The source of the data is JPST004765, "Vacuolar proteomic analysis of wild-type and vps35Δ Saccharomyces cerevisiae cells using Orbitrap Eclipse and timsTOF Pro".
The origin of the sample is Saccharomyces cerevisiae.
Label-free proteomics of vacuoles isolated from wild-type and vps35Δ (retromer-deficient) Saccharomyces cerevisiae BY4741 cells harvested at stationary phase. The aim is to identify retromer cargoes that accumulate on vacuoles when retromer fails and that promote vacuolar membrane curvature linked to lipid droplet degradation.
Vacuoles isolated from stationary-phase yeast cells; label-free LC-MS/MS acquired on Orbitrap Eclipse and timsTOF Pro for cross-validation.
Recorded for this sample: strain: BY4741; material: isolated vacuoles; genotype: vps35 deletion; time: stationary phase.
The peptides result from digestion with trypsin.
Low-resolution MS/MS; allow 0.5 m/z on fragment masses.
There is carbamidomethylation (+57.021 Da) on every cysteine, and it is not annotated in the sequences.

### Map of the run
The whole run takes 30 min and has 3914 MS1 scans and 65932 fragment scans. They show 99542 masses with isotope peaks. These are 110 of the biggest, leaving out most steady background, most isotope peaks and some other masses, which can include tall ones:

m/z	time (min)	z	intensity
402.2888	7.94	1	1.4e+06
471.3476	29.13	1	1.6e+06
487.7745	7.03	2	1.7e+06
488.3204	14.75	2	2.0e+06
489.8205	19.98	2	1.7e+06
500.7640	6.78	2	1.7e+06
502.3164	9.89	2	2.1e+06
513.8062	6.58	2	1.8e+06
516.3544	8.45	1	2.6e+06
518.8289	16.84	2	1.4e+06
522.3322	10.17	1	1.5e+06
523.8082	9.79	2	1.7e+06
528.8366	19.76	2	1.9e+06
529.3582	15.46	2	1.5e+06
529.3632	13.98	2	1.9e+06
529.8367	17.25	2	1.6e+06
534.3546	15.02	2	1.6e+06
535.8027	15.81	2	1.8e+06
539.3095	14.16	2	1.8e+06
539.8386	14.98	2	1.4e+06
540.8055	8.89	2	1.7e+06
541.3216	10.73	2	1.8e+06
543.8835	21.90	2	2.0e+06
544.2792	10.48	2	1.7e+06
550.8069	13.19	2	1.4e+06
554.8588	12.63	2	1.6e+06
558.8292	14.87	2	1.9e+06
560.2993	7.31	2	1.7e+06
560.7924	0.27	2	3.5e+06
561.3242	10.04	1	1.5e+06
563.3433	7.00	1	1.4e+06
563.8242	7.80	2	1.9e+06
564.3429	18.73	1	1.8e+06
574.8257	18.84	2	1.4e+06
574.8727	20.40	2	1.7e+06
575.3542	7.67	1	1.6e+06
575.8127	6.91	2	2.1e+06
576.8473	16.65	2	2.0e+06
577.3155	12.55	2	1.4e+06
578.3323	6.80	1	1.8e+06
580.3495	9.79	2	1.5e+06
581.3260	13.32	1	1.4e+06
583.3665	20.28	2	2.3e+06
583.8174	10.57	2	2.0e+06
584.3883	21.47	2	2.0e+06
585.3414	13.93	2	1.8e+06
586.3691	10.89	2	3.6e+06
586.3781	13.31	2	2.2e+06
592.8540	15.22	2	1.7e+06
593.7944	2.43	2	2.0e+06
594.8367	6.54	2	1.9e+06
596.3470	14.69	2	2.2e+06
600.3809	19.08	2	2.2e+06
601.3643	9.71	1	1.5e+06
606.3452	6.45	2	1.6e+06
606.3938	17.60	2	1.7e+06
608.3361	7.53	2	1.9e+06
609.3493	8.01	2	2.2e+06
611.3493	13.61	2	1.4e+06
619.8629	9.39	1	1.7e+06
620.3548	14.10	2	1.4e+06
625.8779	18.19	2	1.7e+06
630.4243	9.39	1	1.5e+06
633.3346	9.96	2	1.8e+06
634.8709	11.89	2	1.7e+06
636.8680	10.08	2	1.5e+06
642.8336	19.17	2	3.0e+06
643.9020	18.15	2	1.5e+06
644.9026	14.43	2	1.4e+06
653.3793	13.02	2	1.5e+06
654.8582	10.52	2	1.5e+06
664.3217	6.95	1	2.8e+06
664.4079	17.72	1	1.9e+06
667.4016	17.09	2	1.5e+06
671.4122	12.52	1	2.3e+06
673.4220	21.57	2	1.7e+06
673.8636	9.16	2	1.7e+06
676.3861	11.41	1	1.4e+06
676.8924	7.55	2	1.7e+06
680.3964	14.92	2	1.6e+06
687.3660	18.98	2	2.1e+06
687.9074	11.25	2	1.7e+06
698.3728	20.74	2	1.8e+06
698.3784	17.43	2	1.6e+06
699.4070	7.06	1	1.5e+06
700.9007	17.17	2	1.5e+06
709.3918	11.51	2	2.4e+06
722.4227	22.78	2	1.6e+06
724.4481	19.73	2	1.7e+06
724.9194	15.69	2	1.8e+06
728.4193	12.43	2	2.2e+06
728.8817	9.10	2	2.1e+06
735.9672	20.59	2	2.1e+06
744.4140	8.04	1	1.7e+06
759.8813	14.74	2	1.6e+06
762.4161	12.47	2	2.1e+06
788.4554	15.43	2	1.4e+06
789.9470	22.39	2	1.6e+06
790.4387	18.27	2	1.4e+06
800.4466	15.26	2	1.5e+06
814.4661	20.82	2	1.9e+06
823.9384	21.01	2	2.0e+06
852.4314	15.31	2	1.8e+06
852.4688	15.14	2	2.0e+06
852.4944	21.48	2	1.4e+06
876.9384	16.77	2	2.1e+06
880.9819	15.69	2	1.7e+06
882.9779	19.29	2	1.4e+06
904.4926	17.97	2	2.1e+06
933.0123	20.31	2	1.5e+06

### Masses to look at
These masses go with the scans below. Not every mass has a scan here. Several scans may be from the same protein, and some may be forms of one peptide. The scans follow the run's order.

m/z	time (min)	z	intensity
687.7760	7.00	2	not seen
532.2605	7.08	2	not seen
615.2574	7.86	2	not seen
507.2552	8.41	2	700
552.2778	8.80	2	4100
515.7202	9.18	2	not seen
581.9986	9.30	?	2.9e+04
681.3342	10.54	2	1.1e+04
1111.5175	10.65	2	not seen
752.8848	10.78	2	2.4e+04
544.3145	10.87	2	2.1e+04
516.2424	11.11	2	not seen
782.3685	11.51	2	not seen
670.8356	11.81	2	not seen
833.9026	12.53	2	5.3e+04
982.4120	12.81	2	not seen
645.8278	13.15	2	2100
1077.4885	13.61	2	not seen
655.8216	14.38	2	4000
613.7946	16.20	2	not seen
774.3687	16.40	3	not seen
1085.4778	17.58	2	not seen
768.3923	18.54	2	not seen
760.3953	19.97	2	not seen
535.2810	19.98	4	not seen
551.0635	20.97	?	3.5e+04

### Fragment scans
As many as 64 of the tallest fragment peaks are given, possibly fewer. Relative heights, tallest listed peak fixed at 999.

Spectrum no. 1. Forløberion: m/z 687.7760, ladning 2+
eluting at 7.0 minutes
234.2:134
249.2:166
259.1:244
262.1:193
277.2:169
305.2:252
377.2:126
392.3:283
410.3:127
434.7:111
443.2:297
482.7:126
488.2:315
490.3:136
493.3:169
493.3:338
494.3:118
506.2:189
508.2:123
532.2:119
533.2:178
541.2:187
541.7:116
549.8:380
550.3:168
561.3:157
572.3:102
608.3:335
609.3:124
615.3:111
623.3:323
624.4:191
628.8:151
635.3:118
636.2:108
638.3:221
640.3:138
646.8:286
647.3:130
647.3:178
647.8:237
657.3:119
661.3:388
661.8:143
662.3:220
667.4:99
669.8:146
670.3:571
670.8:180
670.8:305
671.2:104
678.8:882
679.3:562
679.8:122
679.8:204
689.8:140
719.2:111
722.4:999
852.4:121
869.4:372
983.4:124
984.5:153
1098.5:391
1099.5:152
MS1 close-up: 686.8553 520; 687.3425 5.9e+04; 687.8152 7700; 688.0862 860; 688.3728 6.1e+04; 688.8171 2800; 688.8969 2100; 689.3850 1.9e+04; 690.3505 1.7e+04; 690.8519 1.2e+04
Proposed peptides:
1. EFDNM[Oxidation]NDTSASK 99%
Peak assignments: [(234.2, "y_2"), (305.2, "y_3"), (493.3, "y_5"), (608.3, "y_6"), (722.4, "y_7"), (869.4, "y_8"), (983.4, "y_9"), (1098.5, "y_10"), (549.8, "y_10^2+"), (623.3, "y_11^2+"), (277.2, "b_2"), (506.2, "b_4"), (852.4, "y_8-NH3"), (259.1, "b_2-H2O"), (488.2, "b_4-H2O"), (635.3, "b_5-H2O"), (249.2, "a_2"), (392.3, "y_4 or b_3"), (678.8, "precursor-H2O^2+"), (494.3, "y_5 isotope"), (609.3, "y_6 isotope"), (1099.5, "y_10 isotope")]

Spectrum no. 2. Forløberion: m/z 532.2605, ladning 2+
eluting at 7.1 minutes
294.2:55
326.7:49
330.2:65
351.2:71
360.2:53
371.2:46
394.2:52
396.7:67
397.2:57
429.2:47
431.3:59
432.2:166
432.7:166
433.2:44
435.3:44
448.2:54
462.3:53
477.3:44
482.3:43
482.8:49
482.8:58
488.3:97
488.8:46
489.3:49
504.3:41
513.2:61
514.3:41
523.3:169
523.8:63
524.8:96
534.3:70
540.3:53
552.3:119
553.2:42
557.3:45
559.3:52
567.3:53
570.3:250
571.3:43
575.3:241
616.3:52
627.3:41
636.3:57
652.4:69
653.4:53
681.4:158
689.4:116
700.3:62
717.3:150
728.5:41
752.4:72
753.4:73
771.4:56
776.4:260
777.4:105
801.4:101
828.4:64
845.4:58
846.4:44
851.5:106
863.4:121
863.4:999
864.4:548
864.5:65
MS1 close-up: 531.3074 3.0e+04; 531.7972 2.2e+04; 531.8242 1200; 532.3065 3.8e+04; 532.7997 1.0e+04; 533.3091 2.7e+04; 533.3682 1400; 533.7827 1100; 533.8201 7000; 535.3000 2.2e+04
Proposed peptides:
1. SISSNSHGFK 99%
Peak assignments: [(294.2, "y_2"), (351.2, "y_3"), (488.3, "y_4"), (575.3, "y_5"), (689.4, "y_6"), (776.4, "y_7"), (863.4, "y_8"), (432.2, "y_8^2+"), (557.3, "y_5-H2O"), (845.4, "y_8-H2O"), (559.3, "b_6-NH3"), (752.4, "b_8-H2O"), (753.4, "b_8-NH3"), (523.3, "precursor-H2O^2+"), (777.4, "y_7 isotope"), (864.4, "y_8 isotope")]

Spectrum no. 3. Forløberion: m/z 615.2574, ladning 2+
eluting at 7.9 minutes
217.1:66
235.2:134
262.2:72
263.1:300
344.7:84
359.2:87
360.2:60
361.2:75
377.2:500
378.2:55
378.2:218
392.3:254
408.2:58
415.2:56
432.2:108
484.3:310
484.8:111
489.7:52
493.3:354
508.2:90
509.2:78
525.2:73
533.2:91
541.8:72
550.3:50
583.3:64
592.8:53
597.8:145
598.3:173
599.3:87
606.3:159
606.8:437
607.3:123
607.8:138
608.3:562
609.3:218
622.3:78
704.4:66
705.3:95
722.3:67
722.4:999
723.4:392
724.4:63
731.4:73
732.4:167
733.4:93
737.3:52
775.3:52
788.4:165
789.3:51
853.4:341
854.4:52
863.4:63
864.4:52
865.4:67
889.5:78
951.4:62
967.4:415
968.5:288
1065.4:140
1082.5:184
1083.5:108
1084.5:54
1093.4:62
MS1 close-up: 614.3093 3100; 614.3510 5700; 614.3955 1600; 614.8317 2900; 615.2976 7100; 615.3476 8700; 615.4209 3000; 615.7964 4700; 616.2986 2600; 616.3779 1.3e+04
Relative to scan 1, this peptide measures about 145.04 Da lighter. The peaks in common include that scan's y_5, y_6 and y_7.
Proposed peptides:
1. FDNMNDTSASK 99%
Peak assignments: [(392.3, "y_4"), (493.3, "y_5"), (608.3, "y_6"), (722.4, "y_7"), (853.4, "y_8"), (967.4, "y_9"), (484.3, "y_9^2+"), (1082.5, "y_10"), (541.8, "y_10^2+"), (263.1, "b_2"), (377.2, "b_3"), (508.2, "b_4"), (622.3, "b_5"), (737.3, "b_6"), (1083.5, "b_10"), (217.1, "y_2-NH3"), (704.4, "y_7-H2O"), (705.3, "y_7-NH3"), (359.2, "b_3-H2O"), (235.2, "a_2"), (1065.4, "b_10-H2O or y_10-NH3"), (606.3, "precursor-H2O^2+"), (378.2, "b_3 isotope"), (609.3, "y_6 isotope"), (723.4, "y_7 isotope"), (854.4, "y_8 isotope"), (968.5, "y_9 isotope"), (1084.5, "b_10 isotope")]

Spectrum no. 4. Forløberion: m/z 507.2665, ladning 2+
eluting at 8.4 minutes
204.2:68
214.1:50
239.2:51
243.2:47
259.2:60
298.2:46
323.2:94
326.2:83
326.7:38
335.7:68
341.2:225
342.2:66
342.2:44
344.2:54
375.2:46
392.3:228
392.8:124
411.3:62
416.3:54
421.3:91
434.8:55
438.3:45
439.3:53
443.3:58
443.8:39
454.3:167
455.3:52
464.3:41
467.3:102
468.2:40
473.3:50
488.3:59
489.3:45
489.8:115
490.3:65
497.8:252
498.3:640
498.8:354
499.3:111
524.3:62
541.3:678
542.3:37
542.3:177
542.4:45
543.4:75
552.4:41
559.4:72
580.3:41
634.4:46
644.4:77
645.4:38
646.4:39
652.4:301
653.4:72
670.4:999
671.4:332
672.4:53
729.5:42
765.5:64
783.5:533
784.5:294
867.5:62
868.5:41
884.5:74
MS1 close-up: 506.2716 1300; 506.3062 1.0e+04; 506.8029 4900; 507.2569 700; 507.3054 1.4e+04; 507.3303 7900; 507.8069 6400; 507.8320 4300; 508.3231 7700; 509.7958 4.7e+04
Proposed peptides:
1. ETLESLHGK 99%
Peak assignments: [(204.2, "y_2"), (341.2, "y_3"), (454.3, "y_4"), (541.3, "y_5"), (670.4, "y_6"), (335.7, "y_6^2+"), (783.5, "y_7"), (392.3, "y_7^2+"), (884.5, "y_8"), (344.2, "b_3"), (473.3, "b_4"), (323.2, "y_3-H2O"), (524.3, "y_5-NH3"), (765.5, "y_7-H2O"), (326.2, "b_3-H2O"), (498.3, "precursor-H2O^2+"), (671.4, "y_6 isotope"), (784.5, "y_7 isotope")]

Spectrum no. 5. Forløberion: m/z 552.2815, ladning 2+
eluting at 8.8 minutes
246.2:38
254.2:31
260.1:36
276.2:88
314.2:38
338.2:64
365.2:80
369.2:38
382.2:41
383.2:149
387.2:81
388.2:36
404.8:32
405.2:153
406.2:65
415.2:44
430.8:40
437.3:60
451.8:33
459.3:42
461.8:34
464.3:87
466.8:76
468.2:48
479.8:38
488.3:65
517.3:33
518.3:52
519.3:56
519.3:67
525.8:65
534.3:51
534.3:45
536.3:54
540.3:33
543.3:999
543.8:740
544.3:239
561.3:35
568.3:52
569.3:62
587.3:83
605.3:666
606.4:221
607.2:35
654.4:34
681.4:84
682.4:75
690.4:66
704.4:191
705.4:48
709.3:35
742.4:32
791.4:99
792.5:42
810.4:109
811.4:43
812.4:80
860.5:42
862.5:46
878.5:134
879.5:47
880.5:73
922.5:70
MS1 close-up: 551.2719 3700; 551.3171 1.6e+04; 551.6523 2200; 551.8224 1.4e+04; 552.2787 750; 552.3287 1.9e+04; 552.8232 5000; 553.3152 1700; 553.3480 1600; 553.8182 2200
Proposed peptides:
1. QPSSVSIEEK 99%
Peak assignments: [(276.2, "y_2"), (405.2, "y_3"), (518.3, "y_4"), (605.3, "y_5"), (704.4, "y_6"), (791.4, "y_7"), (878.5, "y_8"), (587.3, "y_5-H2O"), (860.5, "y_8-H2O"), (382.2, "b_4-H2O"), (383.2, "b_4-NH3"), (568.3, "b_6-H2O"), (569.3, "b_6-NH3"), (681.4, "b_7-H2O"), (810.4, "b_8-H2O"), (387.2, "y_3-H2O or y_7-H2O^2+"), (543.3, "precursor-H2O^2+"), (606.4, "y_5 isotope"), (705.4, "y_6 isotope"), (792.5, "y_7 isotope"), (879.5, "y_8 isotope")]

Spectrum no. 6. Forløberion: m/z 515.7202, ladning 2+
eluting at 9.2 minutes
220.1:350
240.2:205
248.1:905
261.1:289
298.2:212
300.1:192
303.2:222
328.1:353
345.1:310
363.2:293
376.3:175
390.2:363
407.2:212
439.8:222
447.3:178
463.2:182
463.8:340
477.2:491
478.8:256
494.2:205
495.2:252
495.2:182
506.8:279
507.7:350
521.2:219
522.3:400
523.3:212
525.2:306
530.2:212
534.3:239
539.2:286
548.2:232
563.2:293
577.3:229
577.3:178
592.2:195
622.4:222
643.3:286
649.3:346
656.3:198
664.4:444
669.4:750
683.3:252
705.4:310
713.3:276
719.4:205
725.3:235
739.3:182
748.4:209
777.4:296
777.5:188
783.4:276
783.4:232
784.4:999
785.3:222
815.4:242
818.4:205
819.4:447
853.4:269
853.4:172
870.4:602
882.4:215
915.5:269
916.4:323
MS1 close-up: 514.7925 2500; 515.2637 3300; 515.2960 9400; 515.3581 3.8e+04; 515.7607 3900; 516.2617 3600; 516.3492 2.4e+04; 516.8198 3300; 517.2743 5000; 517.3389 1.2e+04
Proposed peptides:
1. CSNYEMVK 99%
Peak assignments: [(669.4, "y_5"), (783.4, "y_6"), (870.4, "y_7"), (248.1, "b_2"), (525.2, "b_4"), (853.4, "y_7-NH3"), (345.1, "b_3-NH3"), (220.1, "a_2"), (506.8, "precursor-H2O^2+")]

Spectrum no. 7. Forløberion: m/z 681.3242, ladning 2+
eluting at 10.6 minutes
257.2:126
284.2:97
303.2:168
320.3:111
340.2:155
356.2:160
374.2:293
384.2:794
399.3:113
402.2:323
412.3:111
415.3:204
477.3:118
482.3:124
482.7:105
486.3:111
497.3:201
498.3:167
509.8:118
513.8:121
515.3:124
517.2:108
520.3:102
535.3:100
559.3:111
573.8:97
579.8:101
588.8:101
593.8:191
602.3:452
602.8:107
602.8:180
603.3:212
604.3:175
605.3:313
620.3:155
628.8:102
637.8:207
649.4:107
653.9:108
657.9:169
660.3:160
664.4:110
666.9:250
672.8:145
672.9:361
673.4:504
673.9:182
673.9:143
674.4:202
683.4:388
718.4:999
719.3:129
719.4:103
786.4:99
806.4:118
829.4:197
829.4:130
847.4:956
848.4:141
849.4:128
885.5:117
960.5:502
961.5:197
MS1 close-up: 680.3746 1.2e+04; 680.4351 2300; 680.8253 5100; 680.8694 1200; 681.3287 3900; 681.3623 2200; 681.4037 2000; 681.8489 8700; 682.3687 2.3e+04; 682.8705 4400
Proposed peptides:
1. SAGSVLEDTSMHK 99%
Peak assignments: [(284.2, "y_2"), (415.3, "y_3"), (603.3, "y_5"), (718.4, "y_6"), (847.4, "y_7"), (960.5, "y_8"), (573.8, "y_10^2+"), (602.3, "y_11^2+"), (637.8, "y_12^2+"), (303.2, "b_4"), (402.2, "b_5"), (515.3, "b_6"), (829.4, "y_7-H2O"), (384.2, "b_5-H2O"), (497.3, "b_6-H2O"), (374.2, "a_5"), (719.3, "y_6 isotope"), (848.4, "y_7 isotope"), (961.5, "y_8 isotope")]

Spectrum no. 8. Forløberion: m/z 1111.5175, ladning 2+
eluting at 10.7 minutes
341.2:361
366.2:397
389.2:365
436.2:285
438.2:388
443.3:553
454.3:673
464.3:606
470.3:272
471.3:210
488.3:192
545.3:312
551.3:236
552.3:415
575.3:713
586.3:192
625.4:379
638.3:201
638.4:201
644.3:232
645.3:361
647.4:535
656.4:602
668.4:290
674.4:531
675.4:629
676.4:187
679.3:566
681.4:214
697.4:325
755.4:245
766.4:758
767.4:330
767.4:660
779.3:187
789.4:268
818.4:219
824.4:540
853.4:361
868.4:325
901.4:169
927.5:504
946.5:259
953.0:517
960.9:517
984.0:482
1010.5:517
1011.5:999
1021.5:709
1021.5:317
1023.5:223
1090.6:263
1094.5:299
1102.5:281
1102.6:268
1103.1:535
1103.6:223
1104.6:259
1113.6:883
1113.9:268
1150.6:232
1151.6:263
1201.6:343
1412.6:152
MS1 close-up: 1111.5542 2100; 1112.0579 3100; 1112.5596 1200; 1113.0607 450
Proposed peptides:
1. TTVGESVN[Deamidated]GVQQPASSQSDAMK 90%
2. TTVGESVNGVQQ[Deamidated]PASSQSDAMK 10%
Localization is not certain.
Peak assignments, assuming the first: [(464.3, "y_4"), (551.3, "y_5"), (679.3, "y_6"), (766.4, "y_7"), (853.4, "y_8"), (1021.5, "y_10"), (824.4, "y_16^2+"), (960.9, "y_19^2+"), (1010.5, "y_20^2+"), (488.3, "b_5"), (575.3, "b_6"), (674.4, "b_7"), (789.4, "b_8"), (1201.6, "b_12"), (341.2, "b_4-H2O"), (470.3, "b_5-H2O"), (656.4, "b_7-H2O"), (927.5, "b_10-H2O"), (818.4, "a_9"), (1102.5, "precursor-H2O^2+"), (767.4, "y_7 isotope")]

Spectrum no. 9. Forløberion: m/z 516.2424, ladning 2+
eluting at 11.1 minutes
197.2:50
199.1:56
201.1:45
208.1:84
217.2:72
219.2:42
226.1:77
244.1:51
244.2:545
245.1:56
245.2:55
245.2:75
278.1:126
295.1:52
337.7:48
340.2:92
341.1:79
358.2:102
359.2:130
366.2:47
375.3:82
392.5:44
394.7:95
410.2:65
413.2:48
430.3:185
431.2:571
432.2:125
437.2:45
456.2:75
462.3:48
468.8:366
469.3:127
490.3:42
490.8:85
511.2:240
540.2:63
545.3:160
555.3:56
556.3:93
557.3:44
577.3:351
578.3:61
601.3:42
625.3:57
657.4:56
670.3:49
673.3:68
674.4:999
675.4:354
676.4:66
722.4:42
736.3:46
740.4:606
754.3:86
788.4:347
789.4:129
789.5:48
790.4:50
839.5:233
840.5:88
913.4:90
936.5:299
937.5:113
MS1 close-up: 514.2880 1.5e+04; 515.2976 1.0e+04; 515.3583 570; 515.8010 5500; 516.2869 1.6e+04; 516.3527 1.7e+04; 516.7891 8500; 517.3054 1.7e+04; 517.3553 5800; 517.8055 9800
Proposed peptides:
1. ENNPFADPK 99%
Peak assignments: [(244.2, "y_2"), (359.2, "y_3"), (430.3, "y_4"), (577.3, "y_5"), (674.4, "y_6"), (337.7, "y_6^2+"), (788.4, "y_7"), (394.7, "y_7^2+"), (358.2, "b_3"), (673.3, "b_6"), (413.2, "y_4-NH3"), (657.4, "y_6-NH3"), (226.1, "b_2-H2O"), (340.2, "b_3-H2O"), (437.2, "b_4-H2O"), (578.3, "y_5 isotope"), (675.4, "y_6 isotope"), (789.4, "y_7 isotope")]

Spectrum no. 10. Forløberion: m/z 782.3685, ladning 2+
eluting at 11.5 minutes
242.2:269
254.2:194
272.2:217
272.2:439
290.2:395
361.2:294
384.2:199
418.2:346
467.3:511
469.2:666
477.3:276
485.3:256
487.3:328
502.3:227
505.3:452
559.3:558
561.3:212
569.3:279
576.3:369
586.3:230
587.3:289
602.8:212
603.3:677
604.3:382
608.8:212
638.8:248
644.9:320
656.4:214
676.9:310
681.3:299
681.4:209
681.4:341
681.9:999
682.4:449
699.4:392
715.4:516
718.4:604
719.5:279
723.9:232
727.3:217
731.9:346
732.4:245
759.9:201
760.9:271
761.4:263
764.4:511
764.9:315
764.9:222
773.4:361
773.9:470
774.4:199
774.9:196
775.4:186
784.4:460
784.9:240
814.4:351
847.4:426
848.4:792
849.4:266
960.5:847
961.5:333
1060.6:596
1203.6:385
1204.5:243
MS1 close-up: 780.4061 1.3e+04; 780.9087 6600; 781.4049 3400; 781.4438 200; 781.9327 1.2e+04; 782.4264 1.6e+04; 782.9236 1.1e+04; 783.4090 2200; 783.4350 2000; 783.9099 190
Against scan 7, this peptide measures about 202.09 Da heavier. Recurring here: scan 7's y_5, y_6, y_7 and y_8. Shifted by that mass: that scan's b_4 to 505.3 (b_6 here).
Proposed peptides:
1. TTSAGSVLEDTSMHK 99%
Peak assignments: [(502.3, "y_4"), (603.3, "y_5"), (718.4, "y_6"), (847.4, "y_7"), (960.5, "y_8"), (1203.6, "y_11"), (681.4, "y_13^2+"), (731.9, "y_14^2+"), (290.2, "b_3"), (361.2, "b_4"), (418.2, "b_5"), (505.3, "b_6"), (485.3, "y_4-NH3"), (272.2, "b_3-H2O"), (487.3, "b_6-H2O"), (699.4, "b_8-H2O"), (477.3, "a_6"), (586.3, "b_7-H2O or y_5-NH3"), (773.4, "precursor-H2O^2+"), (719.5, "y_6 isotope"), (1204.5, "y_11 isotope")]

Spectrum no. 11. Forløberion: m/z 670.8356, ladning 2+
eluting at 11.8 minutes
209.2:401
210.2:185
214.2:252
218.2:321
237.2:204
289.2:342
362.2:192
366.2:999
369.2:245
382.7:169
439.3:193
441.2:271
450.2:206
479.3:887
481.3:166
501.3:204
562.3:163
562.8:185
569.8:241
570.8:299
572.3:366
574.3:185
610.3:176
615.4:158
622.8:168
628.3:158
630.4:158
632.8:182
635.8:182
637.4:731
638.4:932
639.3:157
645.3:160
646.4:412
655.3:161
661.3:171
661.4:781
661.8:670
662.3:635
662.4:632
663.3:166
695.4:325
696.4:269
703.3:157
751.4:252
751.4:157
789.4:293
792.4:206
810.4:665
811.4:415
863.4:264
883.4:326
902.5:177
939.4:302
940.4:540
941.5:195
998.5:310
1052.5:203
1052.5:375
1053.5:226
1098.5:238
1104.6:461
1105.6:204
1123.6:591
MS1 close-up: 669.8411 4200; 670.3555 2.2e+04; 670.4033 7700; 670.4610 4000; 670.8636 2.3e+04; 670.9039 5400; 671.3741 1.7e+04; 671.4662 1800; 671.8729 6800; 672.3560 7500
Proposed peptides:
1. HVEITDDEIAKA 99%
Peak assignments: [(218.2, "y_2"), (289.2, "y_3"), (646.4, "y_6"), (1104.6, "y_10"), (237.2, "b_2"), (366.2, "b_3"), (479.3, "b_4"), (695.4, "b_6"), (810.4, "b_7"), (939.4, "b_8"), (1052.5, "b_9"), (1123.6, "b_10"), (562.3, "b_5-H2O"), (792.4, "b_7-H2O"), (209.2, "a_2"), (661.4, "precursor-H2O^2+"), (811.4, "b_7 isotope"), (1053.5, "b_9 isotope")]

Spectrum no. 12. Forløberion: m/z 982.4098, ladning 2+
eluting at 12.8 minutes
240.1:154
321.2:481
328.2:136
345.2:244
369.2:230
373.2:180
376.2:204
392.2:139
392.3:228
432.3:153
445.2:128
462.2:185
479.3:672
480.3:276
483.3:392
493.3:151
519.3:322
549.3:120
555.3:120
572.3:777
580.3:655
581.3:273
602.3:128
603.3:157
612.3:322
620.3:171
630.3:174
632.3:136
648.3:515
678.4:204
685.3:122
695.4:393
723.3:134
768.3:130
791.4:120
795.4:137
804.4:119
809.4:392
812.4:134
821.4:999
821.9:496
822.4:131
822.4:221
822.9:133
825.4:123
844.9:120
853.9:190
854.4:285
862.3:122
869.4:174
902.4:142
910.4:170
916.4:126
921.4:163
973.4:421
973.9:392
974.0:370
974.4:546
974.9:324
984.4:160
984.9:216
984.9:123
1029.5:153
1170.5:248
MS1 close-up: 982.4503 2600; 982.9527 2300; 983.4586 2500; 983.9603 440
Proposed peptides:
1. SGLSSSEFDNMNDTSASKS 99%
Peak assignments: [(321.2, "y_3"), (392.3, "y_4"), (479.3, "y_5"), (580.3, "y_6"), (695.4, "y_7"), (809.4, "y_8"), (723.3, "y_13^2+"), (853.9, "y_16^2+"), (345.2, "b_4"), (432.3, "b_5"), (519.3, "b_6"), (648.3, "b_7"), (795.4, "b_8"), (910.4, "b_9"), (462.2, "y_5-NH3"), (678.4, "y_7-NH3"), (791.4, "y_8-H2O"), (240.1, "b_3-H2O"), (630.3, "b_7-H2O"), (620.3, "a_7"), (973.4, "precursor-H2O^2+"), (480.3, "y_5 isotope"), (581.3, "y_6 isotope")]

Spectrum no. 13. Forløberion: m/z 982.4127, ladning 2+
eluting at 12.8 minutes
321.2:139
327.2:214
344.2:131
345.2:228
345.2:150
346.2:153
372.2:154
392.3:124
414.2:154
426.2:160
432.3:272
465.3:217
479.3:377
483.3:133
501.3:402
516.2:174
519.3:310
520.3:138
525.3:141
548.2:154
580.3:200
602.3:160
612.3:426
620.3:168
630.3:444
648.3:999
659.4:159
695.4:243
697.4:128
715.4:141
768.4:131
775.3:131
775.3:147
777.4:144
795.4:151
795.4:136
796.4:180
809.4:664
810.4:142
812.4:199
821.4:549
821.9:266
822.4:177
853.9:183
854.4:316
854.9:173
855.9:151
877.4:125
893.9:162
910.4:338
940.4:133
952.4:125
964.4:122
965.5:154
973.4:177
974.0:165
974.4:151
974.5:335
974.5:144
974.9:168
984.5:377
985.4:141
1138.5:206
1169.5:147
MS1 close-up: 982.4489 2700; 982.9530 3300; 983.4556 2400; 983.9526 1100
The same precursor as scan 12 and at about the same time. The peaks in common include scan 12's b_9, y_3, y_4, y_5, y_6, y_7, y_8 and y_16^2+.
Proposed peptides:
1. SGLSSSEFDNMNDTSASKS 99%
Peak assignments: [(321.2, "y_3"), (392.3, "y_4"), (479.3, "y_5"), (580.3, "y_6"), (695.4, "y_7"), (809.4, "y_8"), (940.4, "y_9"), (1169.5, "y_11"), (853.9, "y_16^2+"), (345.2, "b_4"), (432.3, "b_5"), (519.3, "b_6"), (648.3, "b_7"), (795.4, "b_8"), (910.4, "b_9"), (327.2, "b_4-H2O"), (414.2, "b_5-H2O"), (501.3, "b_6-H2O"), (630.3, "b_7-H2O"), (777.4, "b_8-H2O"), (1138.5, "b_11-NH3"), (620.3, "a_7"), (973.4, "precursor-H2O^2+"), (520.3, "b_6 isotope")]

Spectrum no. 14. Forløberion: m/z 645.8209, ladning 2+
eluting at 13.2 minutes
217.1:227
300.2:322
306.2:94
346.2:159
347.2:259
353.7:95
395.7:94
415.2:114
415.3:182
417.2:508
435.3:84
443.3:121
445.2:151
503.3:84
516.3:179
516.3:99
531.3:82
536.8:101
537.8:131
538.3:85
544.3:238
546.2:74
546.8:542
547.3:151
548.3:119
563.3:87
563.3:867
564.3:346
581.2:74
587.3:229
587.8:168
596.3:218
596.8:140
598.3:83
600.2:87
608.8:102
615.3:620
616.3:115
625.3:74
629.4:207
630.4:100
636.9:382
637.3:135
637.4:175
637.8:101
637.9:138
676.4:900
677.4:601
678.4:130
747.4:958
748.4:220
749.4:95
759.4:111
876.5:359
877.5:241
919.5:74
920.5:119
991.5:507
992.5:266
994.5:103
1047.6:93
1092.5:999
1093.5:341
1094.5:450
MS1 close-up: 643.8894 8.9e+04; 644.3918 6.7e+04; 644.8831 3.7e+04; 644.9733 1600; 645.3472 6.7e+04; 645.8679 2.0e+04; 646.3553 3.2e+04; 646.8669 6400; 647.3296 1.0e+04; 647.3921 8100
Proposed peptides:
1. VVTDEAIEQMR 99%
Peak assignments: [(306.2, "y_2"), (563.3, "y_4"), (676.4, "y_5"), (747.4, "y_6"), (876.5, "y_7"), (991.5, "y_8"), (1092.5, "y_9"), (546.8, "y_9^2+"), (596.3, "y_10^2+"), (300.2, "b_3"), (415.3, "b_4"), (544.3, "b_5"), (615.3, "b_6"), (417.2, "y_3-NH3"), (546.2, "y_4-NH3"), (516.3, "a_5"), (587.3, "a_6 or y_10-H2O^2+"), (636.9, "precursor-H2O^2+"), (564.3, "y_4 isotope"), (616.3, "b_6 isotope"), (748.4, "y_6 isotope"), (877.5, "y_7 isotope"), (992.5, "y_8 isotope"), (1093.5, "y_9 isotope")]

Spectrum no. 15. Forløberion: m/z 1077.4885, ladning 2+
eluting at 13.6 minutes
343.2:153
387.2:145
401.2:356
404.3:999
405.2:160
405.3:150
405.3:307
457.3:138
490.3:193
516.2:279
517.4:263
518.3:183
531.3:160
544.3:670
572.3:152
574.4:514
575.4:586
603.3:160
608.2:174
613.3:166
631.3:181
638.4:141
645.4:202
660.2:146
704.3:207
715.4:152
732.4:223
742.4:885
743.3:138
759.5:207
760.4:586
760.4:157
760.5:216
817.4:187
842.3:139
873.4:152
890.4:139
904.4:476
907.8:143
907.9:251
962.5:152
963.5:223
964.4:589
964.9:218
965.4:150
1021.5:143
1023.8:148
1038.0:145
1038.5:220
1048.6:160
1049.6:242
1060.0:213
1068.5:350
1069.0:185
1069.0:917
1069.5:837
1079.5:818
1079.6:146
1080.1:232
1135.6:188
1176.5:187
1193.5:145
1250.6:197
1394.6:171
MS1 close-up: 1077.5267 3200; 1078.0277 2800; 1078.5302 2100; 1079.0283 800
Proposed peptides:
1. ILDDSSEGSDSSSDNAGLGLSK 99%
Peak assignments: [(404.3, "y_4"), (517.4, "y_5"), (574.4, "y_6"), (645.4, "y_7"), (759.5, "y_8"), (1048.6, "y_11"), (1135.6, "y_12"), (1250.6, "y_13"), (1394.6, "y_15"), (964.4, "y_20^2+"), (457.3, "b_4"), (544.3, "b_5"), (631.3, "b_6"), (760.4, "b_7"), (817.4, "b_8"), (904.4, "b_9"), (1193.5, "b_12"), (613.3, "b_6-H2O"), (742.4, "b_7-H2O"), (603.3, "a_6"), (732.4, "a_7"), (1068.5, "precursor-H2O^2+"), (405.2, "y_4 isotope"), (743.3, "b_7-H2O isotope")]

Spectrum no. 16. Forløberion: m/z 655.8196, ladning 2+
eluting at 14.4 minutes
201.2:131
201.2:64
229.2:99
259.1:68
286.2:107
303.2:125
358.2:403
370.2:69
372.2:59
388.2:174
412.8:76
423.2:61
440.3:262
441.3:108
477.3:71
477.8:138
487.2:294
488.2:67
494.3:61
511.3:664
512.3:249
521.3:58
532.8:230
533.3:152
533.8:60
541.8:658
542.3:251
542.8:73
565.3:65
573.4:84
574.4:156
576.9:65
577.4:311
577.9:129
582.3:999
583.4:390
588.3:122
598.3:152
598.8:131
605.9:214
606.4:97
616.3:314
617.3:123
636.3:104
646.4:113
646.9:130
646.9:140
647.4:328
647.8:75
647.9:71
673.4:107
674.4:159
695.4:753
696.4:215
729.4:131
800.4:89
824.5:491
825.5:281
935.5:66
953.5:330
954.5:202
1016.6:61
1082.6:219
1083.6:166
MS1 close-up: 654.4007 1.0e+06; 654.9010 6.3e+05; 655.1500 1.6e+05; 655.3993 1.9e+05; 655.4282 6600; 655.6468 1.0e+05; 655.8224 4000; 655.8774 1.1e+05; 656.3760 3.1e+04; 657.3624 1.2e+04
Proposed peptides:
1. DIEEELAAHQR 99%
Peak assignments: [(303.2, "y_2"), (440.3, "y_3"), (511.3, "y_4"), (582.3, "y_5"), (695.4, "y_6"), (824.5, "y_7"), (412.8, "y_7^2+"), (953.5, "y_8"), (477.3, "y_8^2+"), (1082.6, "y_9"), (541.8, "y_9^2+"), (229.2, "b_2"), (358.2, "b_3"), (487.2, "b_4"), (616.3, "b_5"), (729.4, "b_6"), (800.4, "b_7"), (286.2, "y_2-NH3"), (423.2, "y_3-NH3"), (494.3, "y_4-NH3"), (565.3, "y_5-NH3"), (935.5, "y_8-H2O"), (201.2, "a_2"), (588.3, "a_5"), (598.3, "y_10^2+ or b_5-H2O"), (646.9, "precursor-H2O^2+"), (441.3, "y_3 isotope"), (488.2, "b_4 isotope"), (512.3, "y_4 isotope"), (583.4, "y_5 isotope"), (617.3, "b_5 isotope"), (696.4, "y_6 isotope"), (825.5, "y_7 isotope"), (954.5, "y_8 isotope"), (1083.6, "y_9 isotope")]

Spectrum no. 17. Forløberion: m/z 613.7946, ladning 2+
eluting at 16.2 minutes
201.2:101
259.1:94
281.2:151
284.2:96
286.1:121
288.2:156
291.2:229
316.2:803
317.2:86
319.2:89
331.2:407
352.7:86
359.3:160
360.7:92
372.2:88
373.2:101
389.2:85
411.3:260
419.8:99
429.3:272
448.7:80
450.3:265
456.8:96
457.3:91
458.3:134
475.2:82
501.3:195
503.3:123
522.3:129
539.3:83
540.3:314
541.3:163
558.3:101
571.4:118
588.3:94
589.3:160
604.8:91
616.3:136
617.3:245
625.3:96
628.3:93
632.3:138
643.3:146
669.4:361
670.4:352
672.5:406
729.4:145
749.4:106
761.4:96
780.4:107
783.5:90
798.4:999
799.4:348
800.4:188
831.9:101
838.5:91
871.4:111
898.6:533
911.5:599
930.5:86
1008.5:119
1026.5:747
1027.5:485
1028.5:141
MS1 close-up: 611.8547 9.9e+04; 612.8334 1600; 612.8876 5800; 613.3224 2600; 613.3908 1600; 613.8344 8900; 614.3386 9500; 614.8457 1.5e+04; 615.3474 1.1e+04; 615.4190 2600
Proposed peptides:
1. TVDIEEELAAH 99%
Peak assignments: [(540.3, "y_5"), (669.4, "y_6"), (798.4, "y_7"), (911.5, "y_8"), (1026.5, "y_9"), (201.2, "b_2"), (316.2, "b_3"), (429.3, "b_4"), (558.3, "b_5"), (522.3, "y_5-H2O"), (780.4, "y_7-H2O"), (1008.5, "y_9-H2O"), (288.2, "a_3"), (411.3, "y_4 or b_4-H2O"), (604.8, "precursor-H2O^2+"), (799.4, "y_7 isotope"), (1027.5, "y_9 isotope")]

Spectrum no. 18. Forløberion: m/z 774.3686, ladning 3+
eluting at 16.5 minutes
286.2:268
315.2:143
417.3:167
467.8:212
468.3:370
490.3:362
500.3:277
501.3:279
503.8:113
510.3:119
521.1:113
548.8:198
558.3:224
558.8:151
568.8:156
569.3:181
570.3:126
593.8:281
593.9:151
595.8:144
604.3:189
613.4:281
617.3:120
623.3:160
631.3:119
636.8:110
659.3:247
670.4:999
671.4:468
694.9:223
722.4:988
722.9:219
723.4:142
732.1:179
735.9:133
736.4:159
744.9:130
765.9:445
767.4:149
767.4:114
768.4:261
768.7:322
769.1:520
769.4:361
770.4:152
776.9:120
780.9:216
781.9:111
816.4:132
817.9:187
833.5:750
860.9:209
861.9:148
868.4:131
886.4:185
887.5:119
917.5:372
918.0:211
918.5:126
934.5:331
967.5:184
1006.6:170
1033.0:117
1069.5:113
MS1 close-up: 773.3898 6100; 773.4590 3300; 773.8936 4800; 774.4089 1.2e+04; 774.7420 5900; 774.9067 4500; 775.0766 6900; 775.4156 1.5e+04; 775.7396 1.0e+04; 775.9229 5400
Proposed peptides:
1. EAYANHVTEVAMATYGLSHTR 95%
2. ESYANHLAEVAMATYGLSHTR 5%
The evidence is split between these peptides.
Peak assignments, assuming the first: [(500.3, "y_4"), (613.4, "y_5"), (670.4, "y_6"), (833.5, "y_7"), (934.5, "y_8"), (467.8, "y_8^2+"), (568.8, "y_10^2+"), (604.3, "y_11^2+"), (769.1, "y_14^2+"), (886.4, "b_8"), (744.9, "b_14^2+"), (816.4, "y_7-NH3"), (917.5, "y_8-NH3"), (767.4, "b_7-H2O"), (868.4, "b_8-H2O"), (548.8, "b_10-H2O^2+"), (735.9, "b_14-H2O^2+"), (417.3, "b_4-H2O or y_7^2+"), (671.4, "y_6 isotope"), (887.5, "b_8 isotope")]

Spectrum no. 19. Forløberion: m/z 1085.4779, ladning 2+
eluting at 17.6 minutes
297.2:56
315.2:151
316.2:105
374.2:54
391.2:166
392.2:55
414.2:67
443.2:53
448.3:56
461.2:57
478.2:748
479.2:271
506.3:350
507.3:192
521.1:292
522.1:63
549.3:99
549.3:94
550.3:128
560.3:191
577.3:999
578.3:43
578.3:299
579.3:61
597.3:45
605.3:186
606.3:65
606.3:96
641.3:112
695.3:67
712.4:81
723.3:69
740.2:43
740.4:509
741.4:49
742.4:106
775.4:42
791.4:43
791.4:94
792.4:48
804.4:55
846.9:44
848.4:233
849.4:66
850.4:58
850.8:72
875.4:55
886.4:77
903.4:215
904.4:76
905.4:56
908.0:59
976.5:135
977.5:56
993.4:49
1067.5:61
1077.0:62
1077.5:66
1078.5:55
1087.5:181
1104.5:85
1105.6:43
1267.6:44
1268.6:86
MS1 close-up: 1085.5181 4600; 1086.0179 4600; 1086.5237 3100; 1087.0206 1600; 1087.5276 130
Proposed peptides:
1. NAEYVYYYQQGWVDSER 99%
Peak assignments: [(391.2, "y_3"), (506.3, "y_4"), (605.3, "y_5"), (791.4, "y_6"), (848.4, "y_7"), (976.5, "y_8"), (1104.5, "y_9"), (1267.6, "y_10"), (846.9, "y_13^2+"), (315.2, "b_3"), (478.2, "b_4"), (577.3, "b_5"), (740.4, "b_6"), (903.4, "b_7"), (374.2, "y_3-NH3"), (1087.5, "y_9-NH3"), (297.2, "b_3-H2O"), (461.2, "b_4-NH3"), (560.3, "b_5-NH3"), (723.3, "b_6-NH3"), (886.4, "b_7-NH3"), (549.3, "a_5"), (712.4, "a_6"), (875.4, "a_7"), (392.2, "y_3 isotope"), (479.2, "b_4 isotope"), (578.3, "b_5 isotope"), (606.3, "y_5 isotope"), (741.4, "b_6 isotope"), (792.4, "y_6 isotope"), (849.4, "y_7 isotope"), (904.4, "b_7 isotope"), (977.5, "y_8 isotope"), (1105.6, "y_9 isotope")]

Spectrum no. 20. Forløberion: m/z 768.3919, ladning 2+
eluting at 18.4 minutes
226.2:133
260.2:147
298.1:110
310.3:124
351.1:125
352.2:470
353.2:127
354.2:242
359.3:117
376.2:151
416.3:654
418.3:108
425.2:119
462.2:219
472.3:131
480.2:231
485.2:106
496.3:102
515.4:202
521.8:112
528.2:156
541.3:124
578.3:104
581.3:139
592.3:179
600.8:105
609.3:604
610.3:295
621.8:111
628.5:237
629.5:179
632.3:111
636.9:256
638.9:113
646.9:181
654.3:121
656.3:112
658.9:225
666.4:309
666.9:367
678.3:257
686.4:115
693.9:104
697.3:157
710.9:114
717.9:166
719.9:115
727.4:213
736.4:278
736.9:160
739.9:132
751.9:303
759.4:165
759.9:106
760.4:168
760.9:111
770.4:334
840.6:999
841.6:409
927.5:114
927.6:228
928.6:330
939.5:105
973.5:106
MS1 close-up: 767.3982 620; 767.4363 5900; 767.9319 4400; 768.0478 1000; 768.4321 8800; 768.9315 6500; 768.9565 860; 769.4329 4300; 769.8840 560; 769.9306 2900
Proposed peptides:
1. FGM[Oxidation]QESPDLVGVLK 99%
Peak assignments: [(260.2, "y_2"), (359.3, "y_3"), (416.3, "y_4"), (515.4, "y_5"), (628.5, "y_6"), (840.6, "y_8"), (927.6, "y_9"), (666.4, "y_12^2+"), (352.2, "b_3"), (480.2, "b_4"), (609.3, "b_5"), (462.2, "b_4-H2O"), (592.3, "b_5-NH3"), (678.3, "b_6-H2O"), (581.3, "a_5"), (759.4, "precursor-H2O^2+"), (353.2, "b_3 isotope"), (610.3, "b_5 isotope"), (841.6, "y_8 isotope")]

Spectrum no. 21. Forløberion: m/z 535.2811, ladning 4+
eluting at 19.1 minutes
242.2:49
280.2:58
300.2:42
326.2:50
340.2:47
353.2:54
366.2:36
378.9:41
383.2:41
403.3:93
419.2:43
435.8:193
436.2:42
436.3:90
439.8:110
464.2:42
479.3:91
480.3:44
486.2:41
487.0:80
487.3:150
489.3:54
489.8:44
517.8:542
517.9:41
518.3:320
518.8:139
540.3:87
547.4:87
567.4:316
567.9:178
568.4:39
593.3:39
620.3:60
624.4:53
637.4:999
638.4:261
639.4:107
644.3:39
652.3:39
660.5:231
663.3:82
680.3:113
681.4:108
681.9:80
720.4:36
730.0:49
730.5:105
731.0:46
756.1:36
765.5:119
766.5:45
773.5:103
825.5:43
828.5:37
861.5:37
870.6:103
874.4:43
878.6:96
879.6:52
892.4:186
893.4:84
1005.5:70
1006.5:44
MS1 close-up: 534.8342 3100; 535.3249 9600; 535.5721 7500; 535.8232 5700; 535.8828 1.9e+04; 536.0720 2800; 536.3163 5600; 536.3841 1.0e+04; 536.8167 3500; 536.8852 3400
Proposed peptides:
1. FGMQESPDLVGVLKPHIDR 99%
Peak assignments: [(403.3, "y_3"), (540.3, "y_4"), (637.4, "y_5"), (765.5, "y_6"), (878.6, "y_7"), (439.8, "y_7^2+"), (489.3, "y_8^2+"), (517.8, "y_9^2+"), (567.4, "y_10^2+"), (730.0, "y_13^2+"), (487.3, "y_13^3+"), (773.5, "y_14^2+"), (464.2, "b_4"), (593.3, "b_5"), (680.3, "b_6"), (892.4, "b_8"), (1005.5, "b_9"), (620.3, "y_5-NH3"), (861.5, "y_7-NH3"), (663.3, "b_6-NH3"), (874.4, "b_8-H2O"), (436.2, "a_4"), (652.3, "a_6"), (638.4, "y_5 isotope"), (766.5, "y_6 isotope"), (879.6, "y_7 isotope"), (893.4, "b_8 isotope"), (1006.5, "b_9 isotope")]

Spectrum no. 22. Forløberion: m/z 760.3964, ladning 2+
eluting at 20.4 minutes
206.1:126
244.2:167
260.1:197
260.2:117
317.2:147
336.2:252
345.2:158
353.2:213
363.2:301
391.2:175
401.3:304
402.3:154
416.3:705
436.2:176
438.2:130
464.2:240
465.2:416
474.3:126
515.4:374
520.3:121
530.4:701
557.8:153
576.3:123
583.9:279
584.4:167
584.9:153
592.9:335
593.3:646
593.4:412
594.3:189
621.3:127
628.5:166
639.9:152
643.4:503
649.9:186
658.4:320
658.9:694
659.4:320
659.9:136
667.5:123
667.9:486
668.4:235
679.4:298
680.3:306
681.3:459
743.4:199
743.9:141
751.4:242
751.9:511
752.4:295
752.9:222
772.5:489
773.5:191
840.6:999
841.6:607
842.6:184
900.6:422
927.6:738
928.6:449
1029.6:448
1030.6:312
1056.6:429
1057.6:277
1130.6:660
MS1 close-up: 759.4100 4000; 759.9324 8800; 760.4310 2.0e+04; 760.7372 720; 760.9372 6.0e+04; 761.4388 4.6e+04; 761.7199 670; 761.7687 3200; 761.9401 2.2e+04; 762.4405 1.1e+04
Relative to scan 20, the neutral mass is about 15.99 Da lighter. Recurring here: scan 20's y_2, y_4, y_5, y_6, y_8 and y_9. Moved by the same mass, divided by the ion's charge: scan 20's b_3 to 336.2, b_4 to 464.2, b_5 to 593.3, y_12^2+ to 658.4.
Proposed peptides:
1. FGMQESPDLVGVLK 99%
Peak assignments: [(260.1, "y_2"), (416.3, "y_4"), (515.4, "y_5"), (628.5, "y_6"), (743.4, "y_7"), (840.6, "y_8"), (927.6, "y_9"), (1056.6, "y_10"), (592.9, "y_11^2+"), (658.4, "y_12^2+"), (336.2, "b_3"), (464.2, "b_4"), (593.3, "b_5"), (680.3, "b_6"), (576.3, "b_5-NH3"), (436.2, "a_4"), (751.4, "precursor-H2O^2+"), (841.6, "y_8 isotope"), (928.6, "y_9 isotope"), (1057.6, "y_10 isotope")]

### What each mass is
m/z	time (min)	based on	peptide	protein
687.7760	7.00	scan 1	EFDNM[Oxidation]NDTSASK	RTN2
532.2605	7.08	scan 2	SISSNSHGFK	PDR15
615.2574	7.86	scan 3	FDNMNDTSASK	RTN2
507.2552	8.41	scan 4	ETLESLHGK	ERP6
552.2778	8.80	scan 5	QPSSVSIEEK	PDR15
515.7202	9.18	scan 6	CSNYEMVK	PDR15
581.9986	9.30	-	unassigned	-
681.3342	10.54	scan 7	SAGSVLEDTSMHK	BNI4
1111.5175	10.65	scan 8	TTVGESVN[Deamidated]GVQQPASSQSDAMK (site uncertain)	DST1
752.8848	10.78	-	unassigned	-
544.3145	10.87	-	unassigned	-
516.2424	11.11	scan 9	ENNPFADPK	RSN1
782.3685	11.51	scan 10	TTSAGSVLEDTSMHK	BNI4
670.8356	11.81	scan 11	HVEITDDEIAKA	ADE13
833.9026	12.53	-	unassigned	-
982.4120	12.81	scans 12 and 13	SGLSSSEFDNMNDTSASKS	RTN2
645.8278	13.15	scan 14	VVTDEAIEQMR	ADE13
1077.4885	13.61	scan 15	ILDDSSEGSDSSSDNAGLGLSK	PDR15
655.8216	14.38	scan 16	DIEEELAAHQR	RTN2
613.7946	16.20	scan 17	TVDIEEELAAH	RTN2
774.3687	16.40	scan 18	EAYANHVTEVAMATYGLSHTR	PDR15
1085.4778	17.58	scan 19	NAEYVYYYQQGWVDSER	SNA4
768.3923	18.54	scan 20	FGM[Oxidation]QESPDLVGVLK	RTN2
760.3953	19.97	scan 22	FGMQESPDLVGVLK	RTN2
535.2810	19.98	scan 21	FGMQESPDLVGVLKPHIDR	RTN2
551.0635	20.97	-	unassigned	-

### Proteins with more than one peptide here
- Scans 1, 3, 12, 13, 16, 17, 20, 21 and 22: 7 peptides of Reticulon-like protein 2 (RTN2, Q12443). These scans cover residues 95-113, 242-260 and 318-330 of its 393 residues.
- Scans 2, 5, 6, 15 and 18: 5 peptides of ATP-dependent permease PDR15 (PDR15, Q04182). These scans cover residues 215-224, 287-307, 858-879, 988-997 and 1426-1433 of its 1529 residues.
- Scans 7 and 10: 2 peptides of Protein BNI4 (BNI4, P53858). These scans cover residues 276-290 of its 892 residues.
- Scans 11 and 14: 2 peptides of Adenylosuccinate lyase (ADE13, Q05911). These scans cover residues 51-61 and 63-74 of its 482 residues.